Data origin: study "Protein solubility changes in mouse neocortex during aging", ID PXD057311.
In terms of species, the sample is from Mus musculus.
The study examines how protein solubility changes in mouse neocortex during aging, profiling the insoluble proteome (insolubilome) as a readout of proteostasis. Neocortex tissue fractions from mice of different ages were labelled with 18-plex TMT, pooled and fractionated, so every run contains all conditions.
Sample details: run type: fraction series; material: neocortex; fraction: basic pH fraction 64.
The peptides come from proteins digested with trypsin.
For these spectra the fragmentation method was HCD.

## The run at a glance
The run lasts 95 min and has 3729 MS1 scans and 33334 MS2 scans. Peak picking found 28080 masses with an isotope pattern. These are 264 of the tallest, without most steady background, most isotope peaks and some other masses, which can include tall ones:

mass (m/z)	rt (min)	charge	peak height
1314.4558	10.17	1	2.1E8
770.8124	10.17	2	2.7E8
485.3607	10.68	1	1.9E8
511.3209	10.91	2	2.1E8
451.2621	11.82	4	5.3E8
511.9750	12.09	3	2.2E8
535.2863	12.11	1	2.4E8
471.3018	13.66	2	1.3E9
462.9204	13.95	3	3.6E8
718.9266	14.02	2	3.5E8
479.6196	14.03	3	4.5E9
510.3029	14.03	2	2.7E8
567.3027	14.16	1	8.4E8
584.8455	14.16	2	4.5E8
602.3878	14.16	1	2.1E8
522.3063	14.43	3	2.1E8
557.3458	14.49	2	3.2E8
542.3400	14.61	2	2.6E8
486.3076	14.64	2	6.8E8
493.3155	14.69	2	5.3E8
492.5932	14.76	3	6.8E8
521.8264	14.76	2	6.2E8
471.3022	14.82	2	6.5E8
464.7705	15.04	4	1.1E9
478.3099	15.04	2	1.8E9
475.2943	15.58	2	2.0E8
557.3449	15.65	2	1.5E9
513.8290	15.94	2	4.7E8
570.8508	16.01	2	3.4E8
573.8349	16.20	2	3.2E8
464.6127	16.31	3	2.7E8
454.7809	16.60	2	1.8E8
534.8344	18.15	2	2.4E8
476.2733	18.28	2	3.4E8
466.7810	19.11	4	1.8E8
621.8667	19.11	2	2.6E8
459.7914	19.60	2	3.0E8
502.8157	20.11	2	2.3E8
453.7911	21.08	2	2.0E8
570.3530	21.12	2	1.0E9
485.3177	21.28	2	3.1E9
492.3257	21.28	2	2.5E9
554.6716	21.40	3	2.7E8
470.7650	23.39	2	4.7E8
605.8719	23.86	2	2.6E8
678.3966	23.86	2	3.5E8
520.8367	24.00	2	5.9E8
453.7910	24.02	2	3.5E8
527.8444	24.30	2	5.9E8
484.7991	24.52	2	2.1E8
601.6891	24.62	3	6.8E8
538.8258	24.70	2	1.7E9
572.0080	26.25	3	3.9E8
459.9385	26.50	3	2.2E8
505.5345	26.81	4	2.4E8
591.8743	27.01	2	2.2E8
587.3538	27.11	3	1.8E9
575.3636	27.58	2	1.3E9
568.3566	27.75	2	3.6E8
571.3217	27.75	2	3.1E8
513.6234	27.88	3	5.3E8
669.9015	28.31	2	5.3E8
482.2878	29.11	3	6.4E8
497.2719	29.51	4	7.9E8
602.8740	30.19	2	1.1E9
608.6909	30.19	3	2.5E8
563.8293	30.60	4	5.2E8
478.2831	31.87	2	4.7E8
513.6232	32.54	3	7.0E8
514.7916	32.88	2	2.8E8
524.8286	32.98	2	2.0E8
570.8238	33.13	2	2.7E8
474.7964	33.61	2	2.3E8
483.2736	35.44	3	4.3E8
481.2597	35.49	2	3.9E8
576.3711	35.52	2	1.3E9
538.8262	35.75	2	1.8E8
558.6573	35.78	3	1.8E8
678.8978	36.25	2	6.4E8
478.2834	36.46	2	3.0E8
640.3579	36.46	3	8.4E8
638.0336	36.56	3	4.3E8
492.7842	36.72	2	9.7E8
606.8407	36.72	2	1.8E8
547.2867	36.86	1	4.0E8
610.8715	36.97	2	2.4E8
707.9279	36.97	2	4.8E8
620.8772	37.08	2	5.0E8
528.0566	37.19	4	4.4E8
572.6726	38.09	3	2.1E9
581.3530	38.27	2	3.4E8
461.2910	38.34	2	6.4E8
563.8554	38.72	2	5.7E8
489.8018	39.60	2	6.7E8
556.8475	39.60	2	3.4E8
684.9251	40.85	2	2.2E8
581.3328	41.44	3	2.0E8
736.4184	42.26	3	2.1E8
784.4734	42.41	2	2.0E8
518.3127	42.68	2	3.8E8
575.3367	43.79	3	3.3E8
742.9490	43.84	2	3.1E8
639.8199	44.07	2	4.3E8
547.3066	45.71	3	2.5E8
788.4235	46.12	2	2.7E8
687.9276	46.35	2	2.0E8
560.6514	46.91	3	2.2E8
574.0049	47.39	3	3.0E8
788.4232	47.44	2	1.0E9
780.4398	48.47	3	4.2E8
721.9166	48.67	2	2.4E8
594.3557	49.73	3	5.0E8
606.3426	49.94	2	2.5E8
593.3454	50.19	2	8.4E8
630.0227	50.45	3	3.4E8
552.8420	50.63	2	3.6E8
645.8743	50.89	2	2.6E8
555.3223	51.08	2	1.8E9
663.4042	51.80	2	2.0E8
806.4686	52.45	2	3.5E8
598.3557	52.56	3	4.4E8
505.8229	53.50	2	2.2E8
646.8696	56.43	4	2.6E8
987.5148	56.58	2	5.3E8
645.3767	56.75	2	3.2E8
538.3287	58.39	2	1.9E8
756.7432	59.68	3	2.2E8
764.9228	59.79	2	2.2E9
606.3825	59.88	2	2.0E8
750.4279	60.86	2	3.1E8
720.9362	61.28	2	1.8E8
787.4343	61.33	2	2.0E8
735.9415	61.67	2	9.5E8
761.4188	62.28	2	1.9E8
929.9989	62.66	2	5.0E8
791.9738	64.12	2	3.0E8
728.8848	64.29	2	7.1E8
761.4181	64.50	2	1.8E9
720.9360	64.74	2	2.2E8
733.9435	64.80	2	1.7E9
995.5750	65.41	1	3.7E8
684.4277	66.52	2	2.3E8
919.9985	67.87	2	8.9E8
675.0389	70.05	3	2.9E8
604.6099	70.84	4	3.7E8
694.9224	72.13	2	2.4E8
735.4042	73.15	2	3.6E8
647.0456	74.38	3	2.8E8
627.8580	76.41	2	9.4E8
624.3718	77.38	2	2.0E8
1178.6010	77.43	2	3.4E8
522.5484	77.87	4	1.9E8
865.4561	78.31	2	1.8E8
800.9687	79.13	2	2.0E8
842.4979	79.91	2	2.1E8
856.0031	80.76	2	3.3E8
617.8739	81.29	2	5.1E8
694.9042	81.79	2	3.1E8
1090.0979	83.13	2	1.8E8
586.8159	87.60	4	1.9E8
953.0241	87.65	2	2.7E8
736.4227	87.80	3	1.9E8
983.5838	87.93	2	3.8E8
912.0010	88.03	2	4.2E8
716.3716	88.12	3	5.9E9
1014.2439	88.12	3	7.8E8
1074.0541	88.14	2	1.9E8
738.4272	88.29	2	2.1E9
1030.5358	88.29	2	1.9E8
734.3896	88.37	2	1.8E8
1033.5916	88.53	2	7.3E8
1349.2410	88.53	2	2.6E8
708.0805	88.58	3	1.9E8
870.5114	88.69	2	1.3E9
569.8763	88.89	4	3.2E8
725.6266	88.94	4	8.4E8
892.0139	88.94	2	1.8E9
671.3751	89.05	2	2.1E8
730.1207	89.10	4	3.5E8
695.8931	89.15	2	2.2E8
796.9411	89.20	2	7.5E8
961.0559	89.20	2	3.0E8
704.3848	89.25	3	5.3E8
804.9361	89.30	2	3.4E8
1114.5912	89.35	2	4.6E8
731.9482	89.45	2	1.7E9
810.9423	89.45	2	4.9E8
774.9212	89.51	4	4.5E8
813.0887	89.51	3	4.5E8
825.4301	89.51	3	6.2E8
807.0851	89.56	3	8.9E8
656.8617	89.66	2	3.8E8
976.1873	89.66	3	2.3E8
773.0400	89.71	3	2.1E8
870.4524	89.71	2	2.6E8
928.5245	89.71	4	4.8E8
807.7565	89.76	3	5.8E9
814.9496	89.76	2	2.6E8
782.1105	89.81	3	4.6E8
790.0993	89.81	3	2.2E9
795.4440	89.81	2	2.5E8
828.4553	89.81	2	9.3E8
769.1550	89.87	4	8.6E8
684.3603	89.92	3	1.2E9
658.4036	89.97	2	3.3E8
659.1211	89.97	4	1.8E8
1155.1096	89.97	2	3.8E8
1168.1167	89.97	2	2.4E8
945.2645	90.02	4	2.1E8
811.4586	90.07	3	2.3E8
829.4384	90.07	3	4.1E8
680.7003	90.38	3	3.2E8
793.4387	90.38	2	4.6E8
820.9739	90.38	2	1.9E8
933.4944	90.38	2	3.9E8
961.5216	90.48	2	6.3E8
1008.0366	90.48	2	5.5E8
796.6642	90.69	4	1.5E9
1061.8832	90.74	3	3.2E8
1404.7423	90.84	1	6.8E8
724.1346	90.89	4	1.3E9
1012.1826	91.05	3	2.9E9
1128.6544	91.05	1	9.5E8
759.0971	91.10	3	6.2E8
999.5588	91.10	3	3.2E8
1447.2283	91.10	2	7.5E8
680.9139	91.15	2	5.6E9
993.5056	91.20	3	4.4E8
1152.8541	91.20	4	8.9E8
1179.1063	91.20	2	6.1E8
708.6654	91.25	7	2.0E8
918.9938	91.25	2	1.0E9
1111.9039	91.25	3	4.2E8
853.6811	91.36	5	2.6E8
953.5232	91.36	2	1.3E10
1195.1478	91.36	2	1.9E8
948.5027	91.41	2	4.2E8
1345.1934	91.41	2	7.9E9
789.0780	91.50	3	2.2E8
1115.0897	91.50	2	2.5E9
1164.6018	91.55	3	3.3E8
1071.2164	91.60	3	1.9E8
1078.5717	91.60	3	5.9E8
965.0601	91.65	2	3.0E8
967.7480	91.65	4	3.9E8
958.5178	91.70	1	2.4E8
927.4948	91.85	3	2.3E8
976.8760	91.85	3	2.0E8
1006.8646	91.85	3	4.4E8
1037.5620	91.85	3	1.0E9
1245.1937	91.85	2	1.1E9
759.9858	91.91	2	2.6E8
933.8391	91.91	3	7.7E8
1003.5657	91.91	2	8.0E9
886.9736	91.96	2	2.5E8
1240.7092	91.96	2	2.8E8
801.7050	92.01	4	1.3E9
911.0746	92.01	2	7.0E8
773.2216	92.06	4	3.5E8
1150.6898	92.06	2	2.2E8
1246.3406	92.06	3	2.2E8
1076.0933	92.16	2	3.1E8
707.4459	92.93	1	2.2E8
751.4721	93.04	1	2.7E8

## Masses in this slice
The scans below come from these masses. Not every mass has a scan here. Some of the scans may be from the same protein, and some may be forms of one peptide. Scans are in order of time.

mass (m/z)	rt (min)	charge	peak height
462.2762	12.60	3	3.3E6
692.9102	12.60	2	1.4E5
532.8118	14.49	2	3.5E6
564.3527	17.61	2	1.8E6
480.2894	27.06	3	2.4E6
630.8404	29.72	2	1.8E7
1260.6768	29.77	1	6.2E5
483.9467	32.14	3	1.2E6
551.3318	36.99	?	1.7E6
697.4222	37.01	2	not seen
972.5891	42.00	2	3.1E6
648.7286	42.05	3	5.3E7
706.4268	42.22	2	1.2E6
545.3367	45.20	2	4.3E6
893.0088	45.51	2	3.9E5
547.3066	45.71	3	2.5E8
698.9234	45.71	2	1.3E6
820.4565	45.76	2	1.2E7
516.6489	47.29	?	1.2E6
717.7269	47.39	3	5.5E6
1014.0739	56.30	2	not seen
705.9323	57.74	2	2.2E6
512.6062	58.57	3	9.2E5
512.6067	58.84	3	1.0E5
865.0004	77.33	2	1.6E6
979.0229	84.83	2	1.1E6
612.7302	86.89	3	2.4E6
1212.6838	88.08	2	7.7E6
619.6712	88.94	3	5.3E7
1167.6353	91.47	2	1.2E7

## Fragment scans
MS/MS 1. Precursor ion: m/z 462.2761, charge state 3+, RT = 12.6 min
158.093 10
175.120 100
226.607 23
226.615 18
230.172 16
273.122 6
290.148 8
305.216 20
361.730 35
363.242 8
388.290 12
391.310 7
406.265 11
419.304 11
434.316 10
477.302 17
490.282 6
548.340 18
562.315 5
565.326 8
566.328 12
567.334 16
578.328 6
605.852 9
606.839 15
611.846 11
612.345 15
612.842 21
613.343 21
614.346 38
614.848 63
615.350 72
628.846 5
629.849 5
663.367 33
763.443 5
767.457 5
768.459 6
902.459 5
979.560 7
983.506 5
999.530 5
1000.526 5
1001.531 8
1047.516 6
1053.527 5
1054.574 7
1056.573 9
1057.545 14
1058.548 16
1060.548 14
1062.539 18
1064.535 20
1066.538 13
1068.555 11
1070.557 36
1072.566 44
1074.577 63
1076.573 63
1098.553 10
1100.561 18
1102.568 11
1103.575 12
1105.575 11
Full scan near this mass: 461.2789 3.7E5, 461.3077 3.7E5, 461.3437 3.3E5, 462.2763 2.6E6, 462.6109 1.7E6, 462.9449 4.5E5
Sequence: (+304.21)-TAADK(+304.21)DR
Probability: 0.99
Competing matches: n/a
From: Eukaryotic translation initiation factor 4 gamma 1 (Eif4g1, Q6NZJ6)
Peak assignments: 158.093 = y1-NH3 | 175.120 = y1 | 273.122 = y2-NH3 | 290.148 = y2 | 305.216 = intact tag | 361.730 = y3++ | 406.265 = b1 | 477.302 = b2 | 490.282 = y6++ | 548.340 = b3 | 605.852 = b6++ | 663.367 = b4 | 979.560 = y6

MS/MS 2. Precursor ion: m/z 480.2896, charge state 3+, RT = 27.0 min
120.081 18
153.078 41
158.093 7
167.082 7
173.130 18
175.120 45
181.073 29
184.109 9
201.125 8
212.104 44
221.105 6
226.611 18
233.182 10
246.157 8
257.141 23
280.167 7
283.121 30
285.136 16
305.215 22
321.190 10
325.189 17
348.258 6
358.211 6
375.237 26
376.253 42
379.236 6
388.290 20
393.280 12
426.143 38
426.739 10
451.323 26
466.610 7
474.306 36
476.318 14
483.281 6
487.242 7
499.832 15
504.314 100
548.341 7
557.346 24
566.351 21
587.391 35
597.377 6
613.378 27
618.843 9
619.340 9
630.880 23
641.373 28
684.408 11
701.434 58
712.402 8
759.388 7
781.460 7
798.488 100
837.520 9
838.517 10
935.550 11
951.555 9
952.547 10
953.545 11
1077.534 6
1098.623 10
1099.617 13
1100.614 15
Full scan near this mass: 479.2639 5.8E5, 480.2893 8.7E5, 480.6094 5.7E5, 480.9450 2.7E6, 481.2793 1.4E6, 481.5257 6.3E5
Sequence: (+304.21)-AQHPNIVTVR
Probability: 0.99
Competing matches: n/a
From: Cyclin-dependent kinase 11B (Cdk11b, P24788)
Peak assignments: 158.093 = y1-NH3 | 173.130 = internal VT-CO | 175.120 = y1 | 184.109 = internal PN-CO | 201.125 = internal VT | 212.104 = internal PN | 305.215 = intact tag | 321.190 = b3++ | 325.189 = internal PNI | 348.258 = a1 | 358.211 = y3-NH3 | 375.237 = y3 | 376.253 = b1 | 426.739 = b5++ | 474.306 = y4 | 476.318 = a2 | 483.281 = b6++ | 504.314 = b2 | 587.391 = y5 | 613.378 = a3 | 641.373 = b3 | 684.408 = y6-NH3 | 701.434 = y6 | 781.460 = y7-NH3 | 798.488 = y7 | 935.550 = y8

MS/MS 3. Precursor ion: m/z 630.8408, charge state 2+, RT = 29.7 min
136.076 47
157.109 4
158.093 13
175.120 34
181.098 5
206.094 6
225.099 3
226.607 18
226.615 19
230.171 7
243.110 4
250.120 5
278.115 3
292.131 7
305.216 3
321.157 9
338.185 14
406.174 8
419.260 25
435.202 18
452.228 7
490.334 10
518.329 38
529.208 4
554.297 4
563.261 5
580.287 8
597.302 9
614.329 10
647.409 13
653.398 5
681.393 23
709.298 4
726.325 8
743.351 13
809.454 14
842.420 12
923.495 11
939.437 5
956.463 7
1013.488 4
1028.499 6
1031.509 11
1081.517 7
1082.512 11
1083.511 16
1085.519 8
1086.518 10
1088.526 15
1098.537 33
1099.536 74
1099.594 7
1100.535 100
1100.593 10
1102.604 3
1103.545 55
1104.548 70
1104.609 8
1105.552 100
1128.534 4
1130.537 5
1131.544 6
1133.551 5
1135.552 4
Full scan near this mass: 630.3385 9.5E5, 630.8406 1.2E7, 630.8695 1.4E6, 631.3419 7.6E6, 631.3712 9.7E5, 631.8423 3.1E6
Sequence: (+304.21)-NVYQNYR
Probability: 0.99
Competing matches: n/a
From: Exocyst complex component 8 (Exoc8, Q6PGF7)
Peak assignments: 136.076 = Y immonium | 157.109 = y1-H2O | 158.093 = y1-NH3 | 175.120 = y1 | 305.216 = intact tag | 321.157 = y2-NH3 | 338.185 = y2 | 406.174 = internal YQN | 419.260 = b1 | 435.202 = y3-NH3 | 452.228 = y3 | 490.334 = a2 | 518.329 = b2 | 563.261 = y4-NH3 | 580.287 = y4 | 653.398 = a3 | 681.393 = b3 | 726.325 = y5-NH3 | 743.351 = y5 | 809.454 = b4 | 842.420 = y6 | 923.495 = b5

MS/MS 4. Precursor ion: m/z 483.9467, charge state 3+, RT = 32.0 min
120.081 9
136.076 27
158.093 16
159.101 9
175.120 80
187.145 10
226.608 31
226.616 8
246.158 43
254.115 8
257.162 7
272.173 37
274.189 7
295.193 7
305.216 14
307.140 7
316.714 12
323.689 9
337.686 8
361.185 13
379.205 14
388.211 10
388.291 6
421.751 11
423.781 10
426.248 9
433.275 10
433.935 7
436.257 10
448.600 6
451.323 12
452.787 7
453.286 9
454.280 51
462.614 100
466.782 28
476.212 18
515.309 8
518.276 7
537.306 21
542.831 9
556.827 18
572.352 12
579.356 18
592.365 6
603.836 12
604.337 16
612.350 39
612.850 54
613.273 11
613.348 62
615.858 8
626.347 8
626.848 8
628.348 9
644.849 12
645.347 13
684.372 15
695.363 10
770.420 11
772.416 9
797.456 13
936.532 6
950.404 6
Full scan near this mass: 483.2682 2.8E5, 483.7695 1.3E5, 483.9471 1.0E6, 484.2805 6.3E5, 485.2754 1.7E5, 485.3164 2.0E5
Sequence: (+304.21)-QRLTEPM(+15.99)VR
Probability: 0.99
Competing matches: n/a
From: NADH-ubiquinone oxidoreductase 75 kDa subunit, mitochondrial (Ndufs1, Q91VD9)
Peak assignments: 158.093 = y1-NH3 | 175.120 = y1 | 257.162 = y2-NH3 | 274.189 = y2 | 295.193 = b2++ | 305.216 = intact tag | 433.275 = b1 | 454.280 = y4-CH4SO | 462.614 = p-CH4SO+++ | 466.782 = b5++ | 515.309 = b6++ | 518.276 = y4 | 572.352 = b2-NH3 | 684.372 = y6-CH4SO | 797.456 = y7-CH4SO

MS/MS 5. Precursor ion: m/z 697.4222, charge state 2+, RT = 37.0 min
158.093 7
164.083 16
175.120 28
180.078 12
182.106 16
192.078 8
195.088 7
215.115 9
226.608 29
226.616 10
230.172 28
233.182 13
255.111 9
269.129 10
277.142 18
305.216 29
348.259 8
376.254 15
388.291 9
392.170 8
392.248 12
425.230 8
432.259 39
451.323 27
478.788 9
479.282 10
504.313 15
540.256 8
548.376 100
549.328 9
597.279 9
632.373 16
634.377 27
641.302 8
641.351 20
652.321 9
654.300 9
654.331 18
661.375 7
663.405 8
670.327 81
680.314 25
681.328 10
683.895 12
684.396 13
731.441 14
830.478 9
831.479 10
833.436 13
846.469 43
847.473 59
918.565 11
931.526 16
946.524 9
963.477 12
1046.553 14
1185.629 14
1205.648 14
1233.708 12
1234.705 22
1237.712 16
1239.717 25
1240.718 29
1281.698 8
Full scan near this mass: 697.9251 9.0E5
Sequence: (+304.21)-AGAQVDPK(+304.21)
Probability: 0.99
Competing matches: n/a
From: Histone-lysine N-methyltransferase EHMT1 (Ehmt1, Q5DW34)
Peak assignments: 305.216 = intact tag | 348.259 = a1 | 376.254 = b1 | 451.323 = y1 | 504.313 = b3 | 548.376 = y2 | 632.373 = b4 | 663.405 = y3 | 731.441 = b5 | 846.469 = b6

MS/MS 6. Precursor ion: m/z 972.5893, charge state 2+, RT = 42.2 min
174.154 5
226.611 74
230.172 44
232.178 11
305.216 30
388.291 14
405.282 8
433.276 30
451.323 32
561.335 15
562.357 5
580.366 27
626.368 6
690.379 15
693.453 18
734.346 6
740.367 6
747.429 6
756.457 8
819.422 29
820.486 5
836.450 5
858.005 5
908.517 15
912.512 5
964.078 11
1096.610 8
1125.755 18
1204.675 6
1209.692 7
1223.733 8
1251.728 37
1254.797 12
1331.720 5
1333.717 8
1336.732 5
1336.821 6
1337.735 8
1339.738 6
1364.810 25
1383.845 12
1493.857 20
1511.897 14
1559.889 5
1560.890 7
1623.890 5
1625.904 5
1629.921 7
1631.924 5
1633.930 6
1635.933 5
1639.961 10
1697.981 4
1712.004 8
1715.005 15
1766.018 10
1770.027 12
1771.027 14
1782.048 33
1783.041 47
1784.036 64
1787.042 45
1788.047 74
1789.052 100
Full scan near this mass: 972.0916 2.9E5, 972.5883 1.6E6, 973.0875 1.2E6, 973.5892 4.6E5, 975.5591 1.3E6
Sequence: (+304.21)-QQEEK(+304.21)IEK(+304.21)
Probability: 0.99
Competing matches: n/a
From: Tubulin-specific chaperone A (Tbca, P48428)
Peak assignments: 305.216 = intact tag | 405.282 = a1 | 433.276 = b1 | 451.323 = y1 | 561.335 = b2 | 562.357 = y2-H2O | 580.366 = y2 | 626.368 = b5++ | 690.379 = b3 | 693.453 = y3 | 747.429 = b7++ | 756.457 = y7++ | 819.422 = b4 | 964.078 = p-NH3++ | 1125.755 = y4 | 1223.733 = a5 | 1251.728 = b5 | 1254.797 = y5 | 1336.821 = a6 | 1364.810 = b6 | 1383.845 = y6 | 1493.857 = b7 | 1511.897 = y7

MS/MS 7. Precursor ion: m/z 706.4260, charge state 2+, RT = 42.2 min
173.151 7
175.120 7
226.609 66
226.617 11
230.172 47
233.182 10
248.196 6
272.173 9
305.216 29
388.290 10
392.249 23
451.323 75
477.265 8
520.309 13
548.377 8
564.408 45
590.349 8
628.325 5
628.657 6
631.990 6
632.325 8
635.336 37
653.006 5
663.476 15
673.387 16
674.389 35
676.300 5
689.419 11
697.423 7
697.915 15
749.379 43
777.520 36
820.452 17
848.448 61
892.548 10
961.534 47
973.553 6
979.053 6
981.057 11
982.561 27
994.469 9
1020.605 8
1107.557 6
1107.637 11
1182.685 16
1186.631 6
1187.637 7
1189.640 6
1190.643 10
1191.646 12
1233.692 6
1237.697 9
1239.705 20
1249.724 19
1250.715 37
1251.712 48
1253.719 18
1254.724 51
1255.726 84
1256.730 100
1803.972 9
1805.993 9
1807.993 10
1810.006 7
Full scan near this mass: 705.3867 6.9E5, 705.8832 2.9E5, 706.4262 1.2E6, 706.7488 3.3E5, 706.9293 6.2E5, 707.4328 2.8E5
Sequence: (+304.21)-SQDNVIK(+304.21)
Probability: 0.99
Competing matches: n/a
From: Exportin-2 (Cse1l, Q9ERK4)
Peak assignments: 305.216 = intact tag | 392.249 = b1 | 451.323 = y1 | 520.309 = b2 | 564.408 = y2 | 635.336 = b3 | 663.476 = y3 | 697.423 = p-H2O++ | 697.915 = p-NH3++ | 749.379 = b4 | 777.520 = y4 | 820.452 = a5 | 848.448 = b5 | 892.548 = y5 | 961.534 = b6 | 1020.605 = y6

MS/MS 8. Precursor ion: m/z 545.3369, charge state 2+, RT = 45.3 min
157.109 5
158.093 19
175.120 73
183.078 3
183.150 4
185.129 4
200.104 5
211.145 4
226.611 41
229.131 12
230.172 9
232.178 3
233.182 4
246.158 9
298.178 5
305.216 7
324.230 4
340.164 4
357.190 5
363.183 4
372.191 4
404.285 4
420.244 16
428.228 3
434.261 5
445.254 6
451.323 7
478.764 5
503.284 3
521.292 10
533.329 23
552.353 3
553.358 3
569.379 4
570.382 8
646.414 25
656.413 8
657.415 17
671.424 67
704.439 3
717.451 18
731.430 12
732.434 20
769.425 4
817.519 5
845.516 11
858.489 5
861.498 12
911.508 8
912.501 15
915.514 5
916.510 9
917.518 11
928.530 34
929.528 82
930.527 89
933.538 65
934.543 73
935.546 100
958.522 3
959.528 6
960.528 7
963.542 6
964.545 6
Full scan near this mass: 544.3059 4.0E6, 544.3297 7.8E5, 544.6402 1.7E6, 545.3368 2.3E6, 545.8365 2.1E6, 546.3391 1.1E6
Sequence: (+304.21)-ESPLLAR
Probability: 0.90
Competing matches: n/a
From: BTB/POZ domain-containing protein KCTD3 (Kctd3, Q8BFX3) (or a close relative)
Peak assignments: 157.109 = y1-H2O | 158.093 = y1-NH3 | 175.120 = y1 | 229.131 = y2-NH3 | 246.158 = y2 | 305.216 = intact tag | 434.261 = b1 | 503.284 = b2-H2O | 521.292 = b2 | 552.353 = y5-NH3 | 569.379 = y5 | 656.413 = y6 | 731.430 = b4

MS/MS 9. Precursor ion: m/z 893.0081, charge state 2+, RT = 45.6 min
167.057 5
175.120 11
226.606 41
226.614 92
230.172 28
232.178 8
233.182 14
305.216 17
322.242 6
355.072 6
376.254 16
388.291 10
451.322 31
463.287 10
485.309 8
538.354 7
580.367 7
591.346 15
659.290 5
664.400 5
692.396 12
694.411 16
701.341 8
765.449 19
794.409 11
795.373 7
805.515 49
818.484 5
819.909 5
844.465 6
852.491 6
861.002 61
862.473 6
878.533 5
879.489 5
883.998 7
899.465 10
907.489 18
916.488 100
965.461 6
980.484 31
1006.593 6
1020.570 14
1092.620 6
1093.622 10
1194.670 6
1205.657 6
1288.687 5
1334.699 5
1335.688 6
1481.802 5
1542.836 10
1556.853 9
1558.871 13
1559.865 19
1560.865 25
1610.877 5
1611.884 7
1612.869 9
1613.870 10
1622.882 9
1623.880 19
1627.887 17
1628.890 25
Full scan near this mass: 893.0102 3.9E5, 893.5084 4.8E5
Sequence: (+304.21)-ASQTSQLANEK(+304.21)
Probability: 0.99
Competing matches: n/a
From: Rho-associated protein kinase 1 (Rock1, P70335)
Peak assignments: 305.216 = intact tag | 376.254 = b1 | 451.322 = y1 | 463.287 = b2 | 580.367 = y2 | 591.346 = b3 | 664.400 = a4 | 692.396 = b4 | 694.411 = y3 | 765.449 = y4 | 878.533 = y5 | 879.489 = a6 | 883.998 = p-H2O++ | 907.489 = b6 | 1006.593 = y6 | 1020.570 = b7 | 1093.622 = y7 | 1194.670 = y8 | 1205.657 = b9 | 1334.699 = b10

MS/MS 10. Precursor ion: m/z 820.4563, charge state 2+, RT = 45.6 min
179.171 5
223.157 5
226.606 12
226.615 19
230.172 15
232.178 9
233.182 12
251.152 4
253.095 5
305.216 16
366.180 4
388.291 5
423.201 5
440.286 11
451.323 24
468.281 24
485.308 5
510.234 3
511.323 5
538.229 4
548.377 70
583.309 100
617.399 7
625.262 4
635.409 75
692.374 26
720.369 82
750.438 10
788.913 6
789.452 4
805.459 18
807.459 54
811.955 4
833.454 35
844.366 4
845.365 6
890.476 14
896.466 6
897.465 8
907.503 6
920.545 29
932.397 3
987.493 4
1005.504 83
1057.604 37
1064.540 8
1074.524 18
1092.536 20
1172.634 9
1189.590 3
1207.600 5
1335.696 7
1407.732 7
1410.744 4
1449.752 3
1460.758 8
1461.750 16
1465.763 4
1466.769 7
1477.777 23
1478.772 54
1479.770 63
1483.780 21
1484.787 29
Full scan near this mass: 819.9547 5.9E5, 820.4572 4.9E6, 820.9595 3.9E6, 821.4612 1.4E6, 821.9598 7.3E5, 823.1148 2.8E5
Sequence: (+304.21)-YDHLGDSPK(+304.21)
Probability: 0.99
Competing matches: n/a
From: NADH-ubiquinone oxidoreductase 75 kDa subunit, mitochondrial (Ndufs1, Q91VD9)
Peak assignments: 223.157 = internal HL-CO | 251.152 = internal HL | 253.095 = internal DH | 305.216 = intact tag | 366.180 = internal DHL | 423.201 = internal DHLG | 440.286 = a1 | 451.323 = y1 | 468.281 = b1 | 548.377 = y2 | 583.309 = b2 | 617.399 = y3-H2O | 635.409 = y3 | 692.374 = a3 | 720.369 = b3 | 750.438 = y4 | 789.452 = y5-H2O | 805.459 = a4 | 807.459 = y5 | 833.454 = b4 | 890.476 = b5 | 920.545 = y6 | 987.493 = b6-H2O | 1005.504 = b6 | 1057.604 = y7 | 1064.540 = a7 | 1074.524 = b7-H2O | 1092.536 = b7 | 1172.634 = y8 | 1189.590 = b8

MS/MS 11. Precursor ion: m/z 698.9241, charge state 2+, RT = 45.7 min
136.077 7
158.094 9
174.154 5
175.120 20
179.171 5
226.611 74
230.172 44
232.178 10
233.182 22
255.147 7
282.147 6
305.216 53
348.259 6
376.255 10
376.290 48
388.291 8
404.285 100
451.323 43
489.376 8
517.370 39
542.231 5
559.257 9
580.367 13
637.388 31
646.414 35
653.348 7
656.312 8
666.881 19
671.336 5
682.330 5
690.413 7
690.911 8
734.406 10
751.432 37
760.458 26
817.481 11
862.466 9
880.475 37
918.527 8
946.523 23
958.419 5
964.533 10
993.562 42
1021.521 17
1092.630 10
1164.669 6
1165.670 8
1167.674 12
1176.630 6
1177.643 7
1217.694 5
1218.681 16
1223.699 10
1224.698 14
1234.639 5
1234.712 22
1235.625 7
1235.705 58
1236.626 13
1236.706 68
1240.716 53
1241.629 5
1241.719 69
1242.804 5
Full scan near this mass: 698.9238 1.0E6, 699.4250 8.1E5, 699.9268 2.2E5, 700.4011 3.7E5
Sequence: (+304.21)-VIENGEK(+304.21)
Probability: 0.99
Competing matches: n/a
From: Rho GTPase-activating protein 12 (Arhgap12, Q8C0D4)
Peak assignments: 305.216 = intact tag | 376.290 = a1 | 404.285 = b1 | 451.323 = y1 | 489.376 = a2 | 517.370 = b2 | 580.367 = y2 | 637.388 = y3 | 646.414 = b3 | 690.413 = p-NH3++ | 690.911 = p-NH3++ M+1 | 734.406 = y4-NH3 | 751.432 = y4 | 760.458 = b4 | 817.481 = b5 | 862.466 = y5-H2O | 880.475 = y5 | 918.527 = a6 | 946.523 = b6 | 993.562 = y6

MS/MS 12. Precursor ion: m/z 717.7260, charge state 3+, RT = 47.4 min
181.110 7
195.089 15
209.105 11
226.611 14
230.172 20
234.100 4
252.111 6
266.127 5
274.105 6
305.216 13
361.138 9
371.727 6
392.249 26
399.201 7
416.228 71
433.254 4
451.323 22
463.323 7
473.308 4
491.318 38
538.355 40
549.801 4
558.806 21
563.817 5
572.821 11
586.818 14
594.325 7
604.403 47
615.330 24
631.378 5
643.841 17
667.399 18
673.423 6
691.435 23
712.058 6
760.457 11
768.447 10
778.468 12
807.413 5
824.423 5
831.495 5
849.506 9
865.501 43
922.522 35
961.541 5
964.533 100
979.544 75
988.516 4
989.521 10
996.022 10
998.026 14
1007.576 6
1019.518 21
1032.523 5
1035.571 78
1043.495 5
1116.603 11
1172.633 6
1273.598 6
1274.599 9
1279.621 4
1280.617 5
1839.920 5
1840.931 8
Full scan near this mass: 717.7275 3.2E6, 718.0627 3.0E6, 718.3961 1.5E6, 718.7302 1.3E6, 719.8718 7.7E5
Sequence: (+304.21)-SVISSADAHGGPTESK(+304.21)
Probability: 0.99
Competing matches: n/a
From: Zinc finger protein 638 (Znf638, Q61464)
Peak assignments: 181.110 = internal AH-CO | 195.089 = internal HG | 209.105 = internal AH | 252.111 = internal HGG | 266.127 = internal AHG | 274.105 = internal SAD | 305.216 = intact tag | 361.138 = internal SSAD | 392.249 = b1 | 433.254 = y5++ | 451.323 = y1 | 463.323 = a2 | 473.308 = b2-H2O | 491.318 = b2 | 538.355 = y2 | 549.801 = y8-H2O++ | 558.806 = y8++ | 586.818 = b9++ | 594.325 = y9++ | 604.403 = b3 | 615.330 = b10++ | 643.841 = b11++ | 667.399 = y3 | 673.423 = b4-H2O | 691.435 = b4 | 712.058 = p-NH3+++ | 760.457 = b5-H2O | 768.447 = y4 | 778.468 = b5 | 807.413 = b14++ | 831.495 = b6-H2O | 849.506 = b6 | 865.501 = y5 | 922.522 = y6 | 961.541 = y7-H2O | 964.533 = b7 | 979.544 = y7 | 1007.576 = a8 | 1035.571 = b8 | 1116.603 = y8 | 1172.633 = b9

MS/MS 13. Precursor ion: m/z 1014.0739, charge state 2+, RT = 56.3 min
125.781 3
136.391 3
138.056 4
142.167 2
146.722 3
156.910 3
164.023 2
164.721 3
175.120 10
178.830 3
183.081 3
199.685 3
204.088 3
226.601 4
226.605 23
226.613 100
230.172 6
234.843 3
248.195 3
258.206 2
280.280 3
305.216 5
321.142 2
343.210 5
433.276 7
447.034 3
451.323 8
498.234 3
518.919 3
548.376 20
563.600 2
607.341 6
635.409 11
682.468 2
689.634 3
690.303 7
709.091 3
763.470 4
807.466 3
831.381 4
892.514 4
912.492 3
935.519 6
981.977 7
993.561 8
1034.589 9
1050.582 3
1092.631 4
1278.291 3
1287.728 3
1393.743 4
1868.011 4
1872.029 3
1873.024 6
Sequence: (+304.21)-QSSVTQVTEQSPK(+304.21)
Probability: 0.99
Competing matches: n/a
From: Zinc finger protein 638 (Znf638, Q61464)
Peak assignments: 305.216 = intact tag | 433.276 = b1 | 451.323 = y1 | 548.376 = y2 | 607.341 = b3 | 635.409 = y3 | 763.470 = y4 | 807.466 = b5 | 892.514 = y5 | 935.519 = b6 | 993.561 = y6 | 1034.589 = b7 | 1092.631 = y7

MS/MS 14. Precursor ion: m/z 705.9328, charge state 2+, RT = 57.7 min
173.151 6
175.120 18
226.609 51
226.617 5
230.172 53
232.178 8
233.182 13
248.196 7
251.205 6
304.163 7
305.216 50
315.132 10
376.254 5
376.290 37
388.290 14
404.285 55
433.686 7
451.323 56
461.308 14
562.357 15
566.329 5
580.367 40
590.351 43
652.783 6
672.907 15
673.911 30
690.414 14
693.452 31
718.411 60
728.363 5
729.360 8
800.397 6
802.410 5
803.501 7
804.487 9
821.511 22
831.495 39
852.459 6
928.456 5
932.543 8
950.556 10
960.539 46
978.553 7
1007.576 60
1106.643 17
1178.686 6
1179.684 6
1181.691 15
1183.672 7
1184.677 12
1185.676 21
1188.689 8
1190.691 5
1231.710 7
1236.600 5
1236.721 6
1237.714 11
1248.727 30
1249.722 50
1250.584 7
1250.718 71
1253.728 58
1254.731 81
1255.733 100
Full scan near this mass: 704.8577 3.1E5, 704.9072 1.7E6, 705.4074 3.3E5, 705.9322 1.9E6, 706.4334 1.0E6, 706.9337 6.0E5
Sequence: (+304.21)-VGEQLEK(+304.21)
Probability: 0.99
Competing matches: n/a
From: MIF4G domain-containing protein (Mif4gd, Q3UBZ5)
Peak assignments: 305.216 = intact tag | 315.132 = internal GEQ | 376.290 = a1 | 404.285 = b1 | 451.323 = y1 | 461.308 = b2 | 562.357 = a3 | 580.367 = y2 | 590.351 = b3 | 690.414 = a4 | 693.452 = y3 | 718.411 = b4 | 803.501 = y4-H2O | 804.487 = y4-NH3 | 821.511 = y4 | 831.495 = b5 | 932.543 = y5-H2O | 950.556 = y5 | 960.539 = b6 | 1007.576 = y6

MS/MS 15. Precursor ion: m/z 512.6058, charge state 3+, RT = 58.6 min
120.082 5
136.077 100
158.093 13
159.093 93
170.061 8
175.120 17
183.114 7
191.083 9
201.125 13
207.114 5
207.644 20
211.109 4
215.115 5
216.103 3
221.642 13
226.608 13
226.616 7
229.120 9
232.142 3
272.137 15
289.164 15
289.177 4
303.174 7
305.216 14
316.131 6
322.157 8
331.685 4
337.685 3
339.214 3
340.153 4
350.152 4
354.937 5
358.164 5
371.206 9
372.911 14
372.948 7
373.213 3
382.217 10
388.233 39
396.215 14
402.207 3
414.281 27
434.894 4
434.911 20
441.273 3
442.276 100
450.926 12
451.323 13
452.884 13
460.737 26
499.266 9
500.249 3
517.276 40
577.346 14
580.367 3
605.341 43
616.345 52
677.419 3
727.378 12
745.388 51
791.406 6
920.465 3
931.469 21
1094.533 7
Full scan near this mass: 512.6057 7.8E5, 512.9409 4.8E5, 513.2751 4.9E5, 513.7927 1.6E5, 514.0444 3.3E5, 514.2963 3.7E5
Sequence: (+304.21)-HYWEVEVGGR
Probability: 0.99
Competing matches: n/a
From: E3 ubiquitin-protein ligase TRIM41 (Trim41, Q5NCC3)
Peak assignments: 136.077 = Y immonium | 158.093 = y1-NH3 | 159.093 = W immonium | 175.120 = y1 | 201.125 = internal EV-CO | 211.109 = internal EV-H2O | 215.115 = y2-NH3 | 221.642 = b1++ | 229.120 = internal EV | 232.142 = y2 | 272.137 = y3-NH3 | 289.164 = y3 | 303.174 = b2++ | 305.216 = intact tag | 316.131 = internal WE | 322.157 = internal YW-CO | 340.153 = internal EVE-H2O | 350.152 = internal YW | 358.164 = internal EVE | 371.206 = y4-NH3 | 388.233 = y4 | 396.215 = b3++ | 414.281 = a1 | 442.276 = b1 | 460.737 = b4++ | 499.266 = y5-H2O | 500.249 = y5-NH3 | 517.276 = y5 | 577.346 = a2 | 605.341 = b2 | 616.345 = y6 | 727.378 = y7-H2O | 745.388 = y7 | 920.465 = b4 | 931.469 = y8 | 1094.533 = y9

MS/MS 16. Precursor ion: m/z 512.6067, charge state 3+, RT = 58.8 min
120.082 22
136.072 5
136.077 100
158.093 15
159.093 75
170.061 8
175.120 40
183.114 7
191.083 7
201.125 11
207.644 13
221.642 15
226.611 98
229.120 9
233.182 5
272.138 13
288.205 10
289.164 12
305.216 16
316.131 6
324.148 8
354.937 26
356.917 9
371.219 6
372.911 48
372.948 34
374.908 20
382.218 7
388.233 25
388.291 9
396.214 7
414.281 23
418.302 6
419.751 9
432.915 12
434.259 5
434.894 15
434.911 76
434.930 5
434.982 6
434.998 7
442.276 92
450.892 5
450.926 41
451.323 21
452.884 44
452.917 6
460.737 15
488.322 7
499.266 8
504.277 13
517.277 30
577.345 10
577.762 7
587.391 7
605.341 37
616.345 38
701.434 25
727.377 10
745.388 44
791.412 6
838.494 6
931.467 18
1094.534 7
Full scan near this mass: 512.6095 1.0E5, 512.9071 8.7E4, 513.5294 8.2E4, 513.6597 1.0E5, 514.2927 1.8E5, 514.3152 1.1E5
The same precursor as scan 15 and at about the same time. The peaks in common include that scan's y1, y3, y4, y5, y6, y7, y8 and y9.
Sequence: (+304.21)-HYWEVEVGGR
Probability: 0.99
Competing matches: n/a
From: E3 ubiquitin-protein ligase TRIM41 (Trim41, Q5NCC3)
Peak assignments: 136.077 = Y immonium | 158.093 = y1-NH3 | 159.093 = W immonium | 175.120 = y1 | 201.125 = internal EV-CO | 221.642 = b1++ | 229.120 = internal EV | 272.138 = y3-NH3 | 289.164 = y3 | 305.216 = intact tag | 316.131 = internal WE | 388.233 = y4 | 396.214 = b3++ | 414.281 = a1 | 442.276 = b1 | 460.737 = b4++ | 499.266 = y5-H2O | 517.277 = y5 | 577.345 = a2 | 605.341 = b2 | 616.345 = y6 | 727.377 = y7-H2O | 745.388 = y7 | 931.467 = y8 | 1094.534 = y9

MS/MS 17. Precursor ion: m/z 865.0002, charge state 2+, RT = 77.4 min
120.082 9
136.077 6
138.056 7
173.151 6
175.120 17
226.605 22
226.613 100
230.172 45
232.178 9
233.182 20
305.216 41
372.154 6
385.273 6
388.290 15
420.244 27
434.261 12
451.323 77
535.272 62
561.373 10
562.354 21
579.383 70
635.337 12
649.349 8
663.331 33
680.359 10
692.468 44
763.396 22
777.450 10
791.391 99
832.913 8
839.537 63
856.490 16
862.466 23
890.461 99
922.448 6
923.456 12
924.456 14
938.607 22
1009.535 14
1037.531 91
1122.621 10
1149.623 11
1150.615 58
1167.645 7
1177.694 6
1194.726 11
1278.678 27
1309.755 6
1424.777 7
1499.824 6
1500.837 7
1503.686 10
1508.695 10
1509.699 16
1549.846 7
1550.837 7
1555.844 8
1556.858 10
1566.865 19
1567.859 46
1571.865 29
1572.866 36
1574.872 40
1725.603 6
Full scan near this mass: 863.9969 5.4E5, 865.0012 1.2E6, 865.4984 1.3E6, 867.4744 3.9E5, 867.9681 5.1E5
Sequence: (+304.21)-DDQQVFIQK(+304.21)
Probability: 0.99
Competing matches: n/a
From: BTB/POZ domain-containing protein KCTD3 (Kctd3, Q8BFX3) (or a close relative)
Peak assignments: 120.082 = F immonium | 305.216 = intact tag | 372.154 = internal DQQ | 420.244 = b1 | 451.323 = y1 | 535.272 = b2 | 561.373 = y2-H2O | 562.354 = y2-NH3 | 579.383 = y2 | 635.337 = a3 | 663.331 = b3 | 692.468 = y3 | 763.396 = a4 | 791.391 = b4 | 839.537 = y4 | 856.490 = p-NH3++ | 862.466 = a5 | 890.461 = b5 | 938.607 = y5 | 1009.535 = a6 | 1037.531 = b6 | 1122.621 = a7 | 1150.615 = b7 | 1177.694 = y7-NH3 | 1194.726 = y7 | 1278.678 = b8 | 1309.755 = y8

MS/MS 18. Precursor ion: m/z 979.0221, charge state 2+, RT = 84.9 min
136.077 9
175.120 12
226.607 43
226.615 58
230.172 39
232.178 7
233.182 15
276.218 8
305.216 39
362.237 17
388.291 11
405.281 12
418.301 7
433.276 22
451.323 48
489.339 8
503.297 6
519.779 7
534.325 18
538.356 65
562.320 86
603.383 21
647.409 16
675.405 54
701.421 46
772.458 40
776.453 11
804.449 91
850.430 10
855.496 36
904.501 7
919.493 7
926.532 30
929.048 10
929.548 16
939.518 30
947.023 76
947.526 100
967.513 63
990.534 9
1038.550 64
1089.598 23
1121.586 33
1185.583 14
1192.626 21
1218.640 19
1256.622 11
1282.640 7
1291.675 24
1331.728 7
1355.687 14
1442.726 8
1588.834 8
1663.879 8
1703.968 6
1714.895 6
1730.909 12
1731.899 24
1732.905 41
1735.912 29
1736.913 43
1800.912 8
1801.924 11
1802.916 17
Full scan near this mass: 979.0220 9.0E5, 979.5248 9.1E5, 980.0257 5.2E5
Sequence: (+304.21)-GAEIEYAM(+15.99)AYSK(+304.21)
Probability: 0.99
Competing matches: n/a
From: Myeloid-derived growth factor (Mydgf, Q9CPT4)
Peak assignments: 136.077 = Y immonium | 305.216 = intact tag | 362.237 = b1 | 405.281 = a2 | 433.276 = b2 | 451.323 = y1 | 534.325 = a3 | 538.356 = y2 | 562.320 = b3 | 647.409 = a4 | 675.405 = b4 | 701.421 = y3 | 772.458 = y4 | 776.453 = a5 | 804.449 = b5 | 855.496 = y5-CH4SO | 919.493 = y5 | 926.532 = y6-CH4SO | 939.518 = a6 | 947.023 = p-CH4SO++ | 947.526 = p-CH4SO++ M+1 | 967.513 = b6 | 990.534 = y6 | 1038.550 = b7 | 1089.598 = y7-CH4SO | 1121.586 = b8-CH4SO | 1185.583 = b8 | 1192.626 = b9-CH4SO | 1218.640 = y8-CH4SO | 1256.622 = b9 | 1282.640 = y8 | 1331.728 = y9-CH4SO | 1355.687 = b10-CH4SO | 1442.726 = b11-CH4SO

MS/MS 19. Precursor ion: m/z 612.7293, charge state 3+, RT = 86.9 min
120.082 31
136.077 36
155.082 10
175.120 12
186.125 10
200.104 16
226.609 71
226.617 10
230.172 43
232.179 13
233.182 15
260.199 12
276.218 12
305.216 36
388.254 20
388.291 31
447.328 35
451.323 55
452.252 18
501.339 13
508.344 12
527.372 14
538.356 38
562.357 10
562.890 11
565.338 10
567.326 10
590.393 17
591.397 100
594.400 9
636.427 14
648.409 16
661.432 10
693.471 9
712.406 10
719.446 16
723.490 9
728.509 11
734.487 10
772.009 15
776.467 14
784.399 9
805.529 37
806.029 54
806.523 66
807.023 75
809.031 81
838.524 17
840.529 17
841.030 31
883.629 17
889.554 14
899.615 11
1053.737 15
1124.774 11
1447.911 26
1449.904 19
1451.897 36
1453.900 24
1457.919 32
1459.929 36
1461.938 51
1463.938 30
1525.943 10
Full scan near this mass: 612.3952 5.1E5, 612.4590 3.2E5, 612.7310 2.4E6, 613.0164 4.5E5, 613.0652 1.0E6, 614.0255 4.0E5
Sequence: (+304.21)-M(+15.99)IFAGIK(+304.21)K(+304.21)
Probability: 0.90
Competing matches: n/a
From: Cytochrome c, testis-specific (Cyct, P00015) (or a close relative)
Peak assignments: 120.082 = F immonium | 305.216 = intact tag | 451.323 = y1 | 452.252 = b1 | 501.339 = b2-CH4SO | 527.372 = y4++ | 562.890 = y5++ | 565.338 = b2 | 591.397 = p-CH4SO+++ | 636.427 = y6++ | 648.409 = b3-CH4SO | 712.406 = b3 | 719.446 = b4-CH4SO | 776.467 = b5-CH4SO | 883.629 = y2 | 889.554 = b6-CH4SO | 1053.737 = y4 | 1124.774 = y5

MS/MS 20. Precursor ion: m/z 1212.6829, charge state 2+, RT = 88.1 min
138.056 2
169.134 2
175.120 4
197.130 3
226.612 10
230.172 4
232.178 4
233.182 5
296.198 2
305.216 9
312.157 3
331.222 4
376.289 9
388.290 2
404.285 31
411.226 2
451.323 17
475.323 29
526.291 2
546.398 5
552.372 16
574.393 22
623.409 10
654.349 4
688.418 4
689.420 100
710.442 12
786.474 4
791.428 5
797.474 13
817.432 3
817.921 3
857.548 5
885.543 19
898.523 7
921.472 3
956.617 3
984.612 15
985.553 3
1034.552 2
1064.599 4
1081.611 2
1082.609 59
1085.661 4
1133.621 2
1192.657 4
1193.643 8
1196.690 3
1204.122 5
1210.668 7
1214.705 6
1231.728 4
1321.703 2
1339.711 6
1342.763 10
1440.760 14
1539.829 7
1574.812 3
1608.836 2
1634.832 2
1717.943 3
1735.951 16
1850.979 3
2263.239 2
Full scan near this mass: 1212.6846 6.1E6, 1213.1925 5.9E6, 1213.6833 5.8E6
Sequence: (+304.21)-VAVDPVVTEQPSTSSATK(+304.21)
Probability: 0.99
Competing matches: n/a
From: PH-interacting protein (Phip, Q8VDD9)
Peak assignments: 169.134 = internal PV-CO | 197.130 = internal PV | 296.198 = internal PVV | 305.216 = intact tag | 312.157 = internal VDP | 376.289 = a1 | 404.285 = b1 | 411.226 = internal VDPV | 451.323 = y1 | 475.323 = b2 | 526.291 = internal PVVTE | 546.398 = a3 | 552.372 = y2 | 574.393 = b3 | 623.409 = y3 | 654.349 = internal PVVTEQ | 689.420 = b4 | 710.442 = y4 | 786.474 = b5 | 797.474 = y5 | 857.548 = a6 | 885.543 = b6 | 898.523 = y6 | 956.617 = a7 | 984.612 = b7 | 985.553 = y7 | 1064.599 = y8-H2O | 1082.609 = y8 | 1085.661 = b8 | 1192.657 = y9-H2O | 1193.643 = y9-NH3 | 1196.690 = b9-H2O | 1210.668 = y9 | 1214.705 = b9 | 1321.703 = y10-H2O | 1339.711 = y10 | 1342.763 = b10 | 1440.760 = y11 | 1539.829 = y12 | 1717.943 = y14-H2O | 1735.951 = y14 | 1850.979 = y15

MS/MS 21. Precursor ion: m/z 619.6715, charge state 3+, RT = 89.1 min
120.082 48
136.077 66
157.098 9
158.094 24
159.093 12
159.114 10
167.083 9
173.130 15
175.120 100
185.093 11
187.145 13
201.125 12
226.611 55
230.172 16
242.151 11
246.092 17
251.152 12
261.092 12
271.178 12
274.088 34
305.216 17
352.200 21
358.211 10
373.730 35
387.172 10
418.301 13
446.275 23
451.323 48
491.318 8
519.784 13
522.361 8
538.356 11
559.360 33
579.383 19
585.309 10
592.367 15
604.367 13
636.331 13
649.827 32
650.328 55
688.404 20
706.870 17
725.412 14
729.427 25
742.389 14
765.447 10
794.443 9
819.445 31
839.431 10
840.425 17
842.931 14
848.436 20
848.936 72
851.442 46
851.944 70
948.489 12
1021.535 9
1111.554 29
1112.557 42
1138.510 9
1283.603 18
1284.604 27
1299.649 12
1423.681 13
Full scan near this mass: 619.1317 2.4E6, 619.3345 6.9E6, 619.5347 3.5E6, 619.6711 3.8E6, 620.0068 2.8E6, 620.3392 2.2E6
Sequence: (+304.21)-IRGDYEMEIASLR
Probability: 0.99
Competing matches: n/a
From: Coiled-coil domain-containing protein 136 (Ccdc136, Q3TVA9)
Peak assignments: 136.077 = Y immonium | 158.094 = y1-NH3 | 175.120 = y1 | 271.178 = y2-NH3 | 305.216 = intact tag | 358.211 = y3-NH3 | 373.730 = b4++ | 418.301 = b1 | 446.275 = y4 | 519.784 = b6++ | 559.360 = y5 | 585.309 = b7++ | 649.827 = b8++ | 688.404 = y6 | 729.427 = b4-NH3 | 819.445 = y7 | 948.489 = y8 | 1021.535 = b6-NH3 | 1111.554 = y9 | 1283.603 = y11 | 1284.604 = y11 M+1

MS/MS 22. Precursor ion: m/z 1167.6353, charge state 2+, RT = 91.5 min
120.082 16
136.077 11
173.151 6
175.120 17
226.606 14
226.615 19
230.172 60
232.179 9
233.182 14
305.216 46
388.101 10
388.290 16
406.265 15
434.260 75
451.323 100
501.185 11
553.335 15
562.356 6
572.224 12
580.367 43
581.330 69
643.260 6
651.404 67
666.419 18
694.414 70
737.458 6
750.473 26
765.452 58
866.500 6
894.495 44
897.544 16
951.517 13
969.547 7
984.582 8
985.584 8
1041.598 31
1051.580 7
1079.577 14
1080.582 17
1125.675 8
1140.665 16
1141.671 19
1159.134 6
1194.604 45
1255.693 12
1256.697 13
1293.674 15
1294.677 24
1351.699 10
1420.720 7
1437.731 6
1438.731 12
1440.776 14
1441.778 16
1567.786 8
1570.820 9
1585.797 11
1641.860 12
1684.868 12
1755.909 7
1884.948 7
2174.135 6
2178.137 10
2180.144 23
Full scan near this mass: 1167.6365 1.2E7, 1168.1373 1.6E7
Sequence: (+304.21)-EFLAEGQDVGSFVAEK(+304.21)
Probability: 0.99
Competing matches: n/a
From: Eukaryotic translation initiation factor 4 gamma 1 (Eif4g1, Q6NZJ6)
Peak assignments: 120.082 = F immonium | 305.216 = intact tag | 406.265 = a1 | 434.260 = b1 | 451.323 = y1 | 553.335 = a2 | 562.356 = y2-H2O | 580.367 = y2 | 581.330 = b2 | 651.404 = y3 | 666.419 = a3 | 694.414 = b3 | 737.458 = a4 | 750.473 = y4 | 765.452 = b4 | 866.500 = a5 | 894.495 = b5 | 897.544 = y5 | 951.517 = b6 | 984.582 = y6 | 985.584 = y6 M+1 | 1041.598 = y7 | 1051.580 = a7 | 1079.577 = b7 | 1080.582 = b7 M+1 | 1140.665 = y8 | 1141.671 = y8 M+1 | 1194.604 = b8 | 1255.693 = y9 | 1256.697 = y9 M+1 | 1293.674 = b9 | 1437.731 = b11 | 1440.776 = y11 | 1441.778 = y11 M+1

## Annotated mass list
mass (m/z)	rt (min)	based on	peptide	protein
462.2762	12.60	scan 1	(+304.21)-TAADK(+304.21)DR	Eif4g1
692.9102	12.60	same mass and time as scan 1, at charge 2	(+304.21)-TAADK(+304.21)DR	Eif4g1
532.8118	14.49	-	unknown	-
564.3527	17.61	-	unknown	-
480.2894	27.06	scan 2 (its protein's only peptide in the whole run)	(+304.21)-AQHPNIVTVR	Cdk11b (rests on one peptide)
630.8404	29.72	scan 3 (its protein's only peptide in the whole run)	(+304.21)-NVYQNYR	Exoc8 (rests on one peptide)
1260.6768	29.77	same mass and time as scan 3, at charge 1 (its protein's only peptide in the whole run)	(+304.21)-NVYQNYR	Exoc8 (rests on one peptide)
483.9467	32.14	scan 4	(+304.21)-QRLTEPM(+15.99)VR	Ndufs1
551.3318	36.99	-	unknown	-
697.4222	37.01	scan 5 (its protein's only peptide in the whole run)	(+304.21)-AGAQVDPK(+304.21)	Ehmt1 (rests on one peptide)
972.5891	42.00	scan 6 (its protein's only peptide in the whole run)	(+304.21)-QQEEK(+304.21)IEK(+304.21)	Tbca (rests on one peptide)
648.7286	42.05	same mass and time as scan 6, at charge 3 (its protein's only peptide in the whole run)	(+304.21)-QQEEK(+304.21)IEK(+304.21)	Tbca (rests on one peptide)
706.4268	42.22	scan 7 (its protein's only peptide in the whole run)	(+304.21)-SQDNVIK(+304.21)	Cse1l (rests on one peptide)
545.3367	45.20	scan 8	(+304.21)-ESPLLAR	Kctd3 (or a close relative)
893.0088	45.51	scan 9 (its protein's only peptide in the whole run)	(+304.21)-ASQTSQLANEK(+304.21)	Rock1 (rests on one peptide)
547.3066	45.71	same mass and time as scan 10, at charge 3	(+304.21)-YDHLGDSPK(+304.21)	Ndufs1
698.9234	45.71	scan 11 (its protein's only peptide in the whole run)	(+304.21)-VIENGEK(+304.21)	Arhgap12 (rests on one peptide)
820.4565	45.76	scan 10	(+304.21)-YDHLGDSPK(+304.21)	Ndufs1
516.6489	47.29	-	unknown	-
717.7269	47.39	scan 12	(+304.21)-SVISSADAHGGPTESK(+304.21)	Znf638
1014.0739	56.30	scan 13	(+304.21)-QSSVTQVTEQSPK(+304.21)	Znf638
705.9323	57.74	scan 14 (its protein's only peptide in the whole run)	(+304.21)-VGEQLEK(+304.21)	Mif4gd (rests on one peptide)
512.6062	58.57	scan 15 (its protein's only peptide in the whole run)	(+304.21)-HYWEVEVGGR	Trim41 (rests on one peptide)
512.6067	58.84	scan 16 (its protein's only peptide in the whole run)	(+304.21)-HYWEVEVGGR	Trim41 (rests on one peptide)
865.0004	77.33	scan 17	(+304.21)-DDQQVFIQK(+304.21)	Kctd3 (or a close relative)
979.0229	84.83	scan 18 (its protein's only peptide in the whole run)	(+304.21)-GAEIEYAM(+15.99)AYSK(+304.21)	Mydgf (rests on one peptide)
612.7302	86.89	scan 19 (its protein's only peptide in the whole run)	(+304.21)-M(+15.99)IFAGIK(+304.21)K(+304.21)	Cyct (or a close relative) (rests on one peptide)
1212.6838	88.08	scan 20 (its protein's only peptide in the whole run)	(+304.21)-VAVDPVVTEQPSTSSATK(+304.21)	Phip (rests on one peptide)
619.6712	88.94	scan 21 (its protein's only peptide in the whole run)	(+304.21)-IRGDYEMEIASLR	Ccdc136 (rests on one peptide)
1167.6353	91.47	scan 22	(+304.21)-EFLAEGQDVGSFVAEK(+304.21)	Eif4g1

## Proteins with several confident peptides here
- Scans 1 and 22: 2 peptides of Eukaryotic translation initiation factor 4 gamma 1 (Eif4g1, Q6NZJ6). These scans cover residues 745-751 and 1405-1420 of its 1600 residues.
- Scans 4 and 10: 2 peptides of NADH-ubiquinone oxidoreductase 75 kDa subunit, mitochondrial (Ndufs1, Q91VD9). These scans cover residues 300-308 and 442-450 of its 727 residues.
- Scans 8 and 17: 2 peptides of BTB/POZ domain-containing protein KCTD3 (Kctd3, Q8BFX3). These scans cover residues 496-504 and 653-659 of its 815 residues. Each could also come from a close relative.
- Scans 12 and 13: 2 peptides of Zinc finger protein 638 (Znf638, Q61464). These scans cover residues 118-130 and 353-368 of its 1960 residues.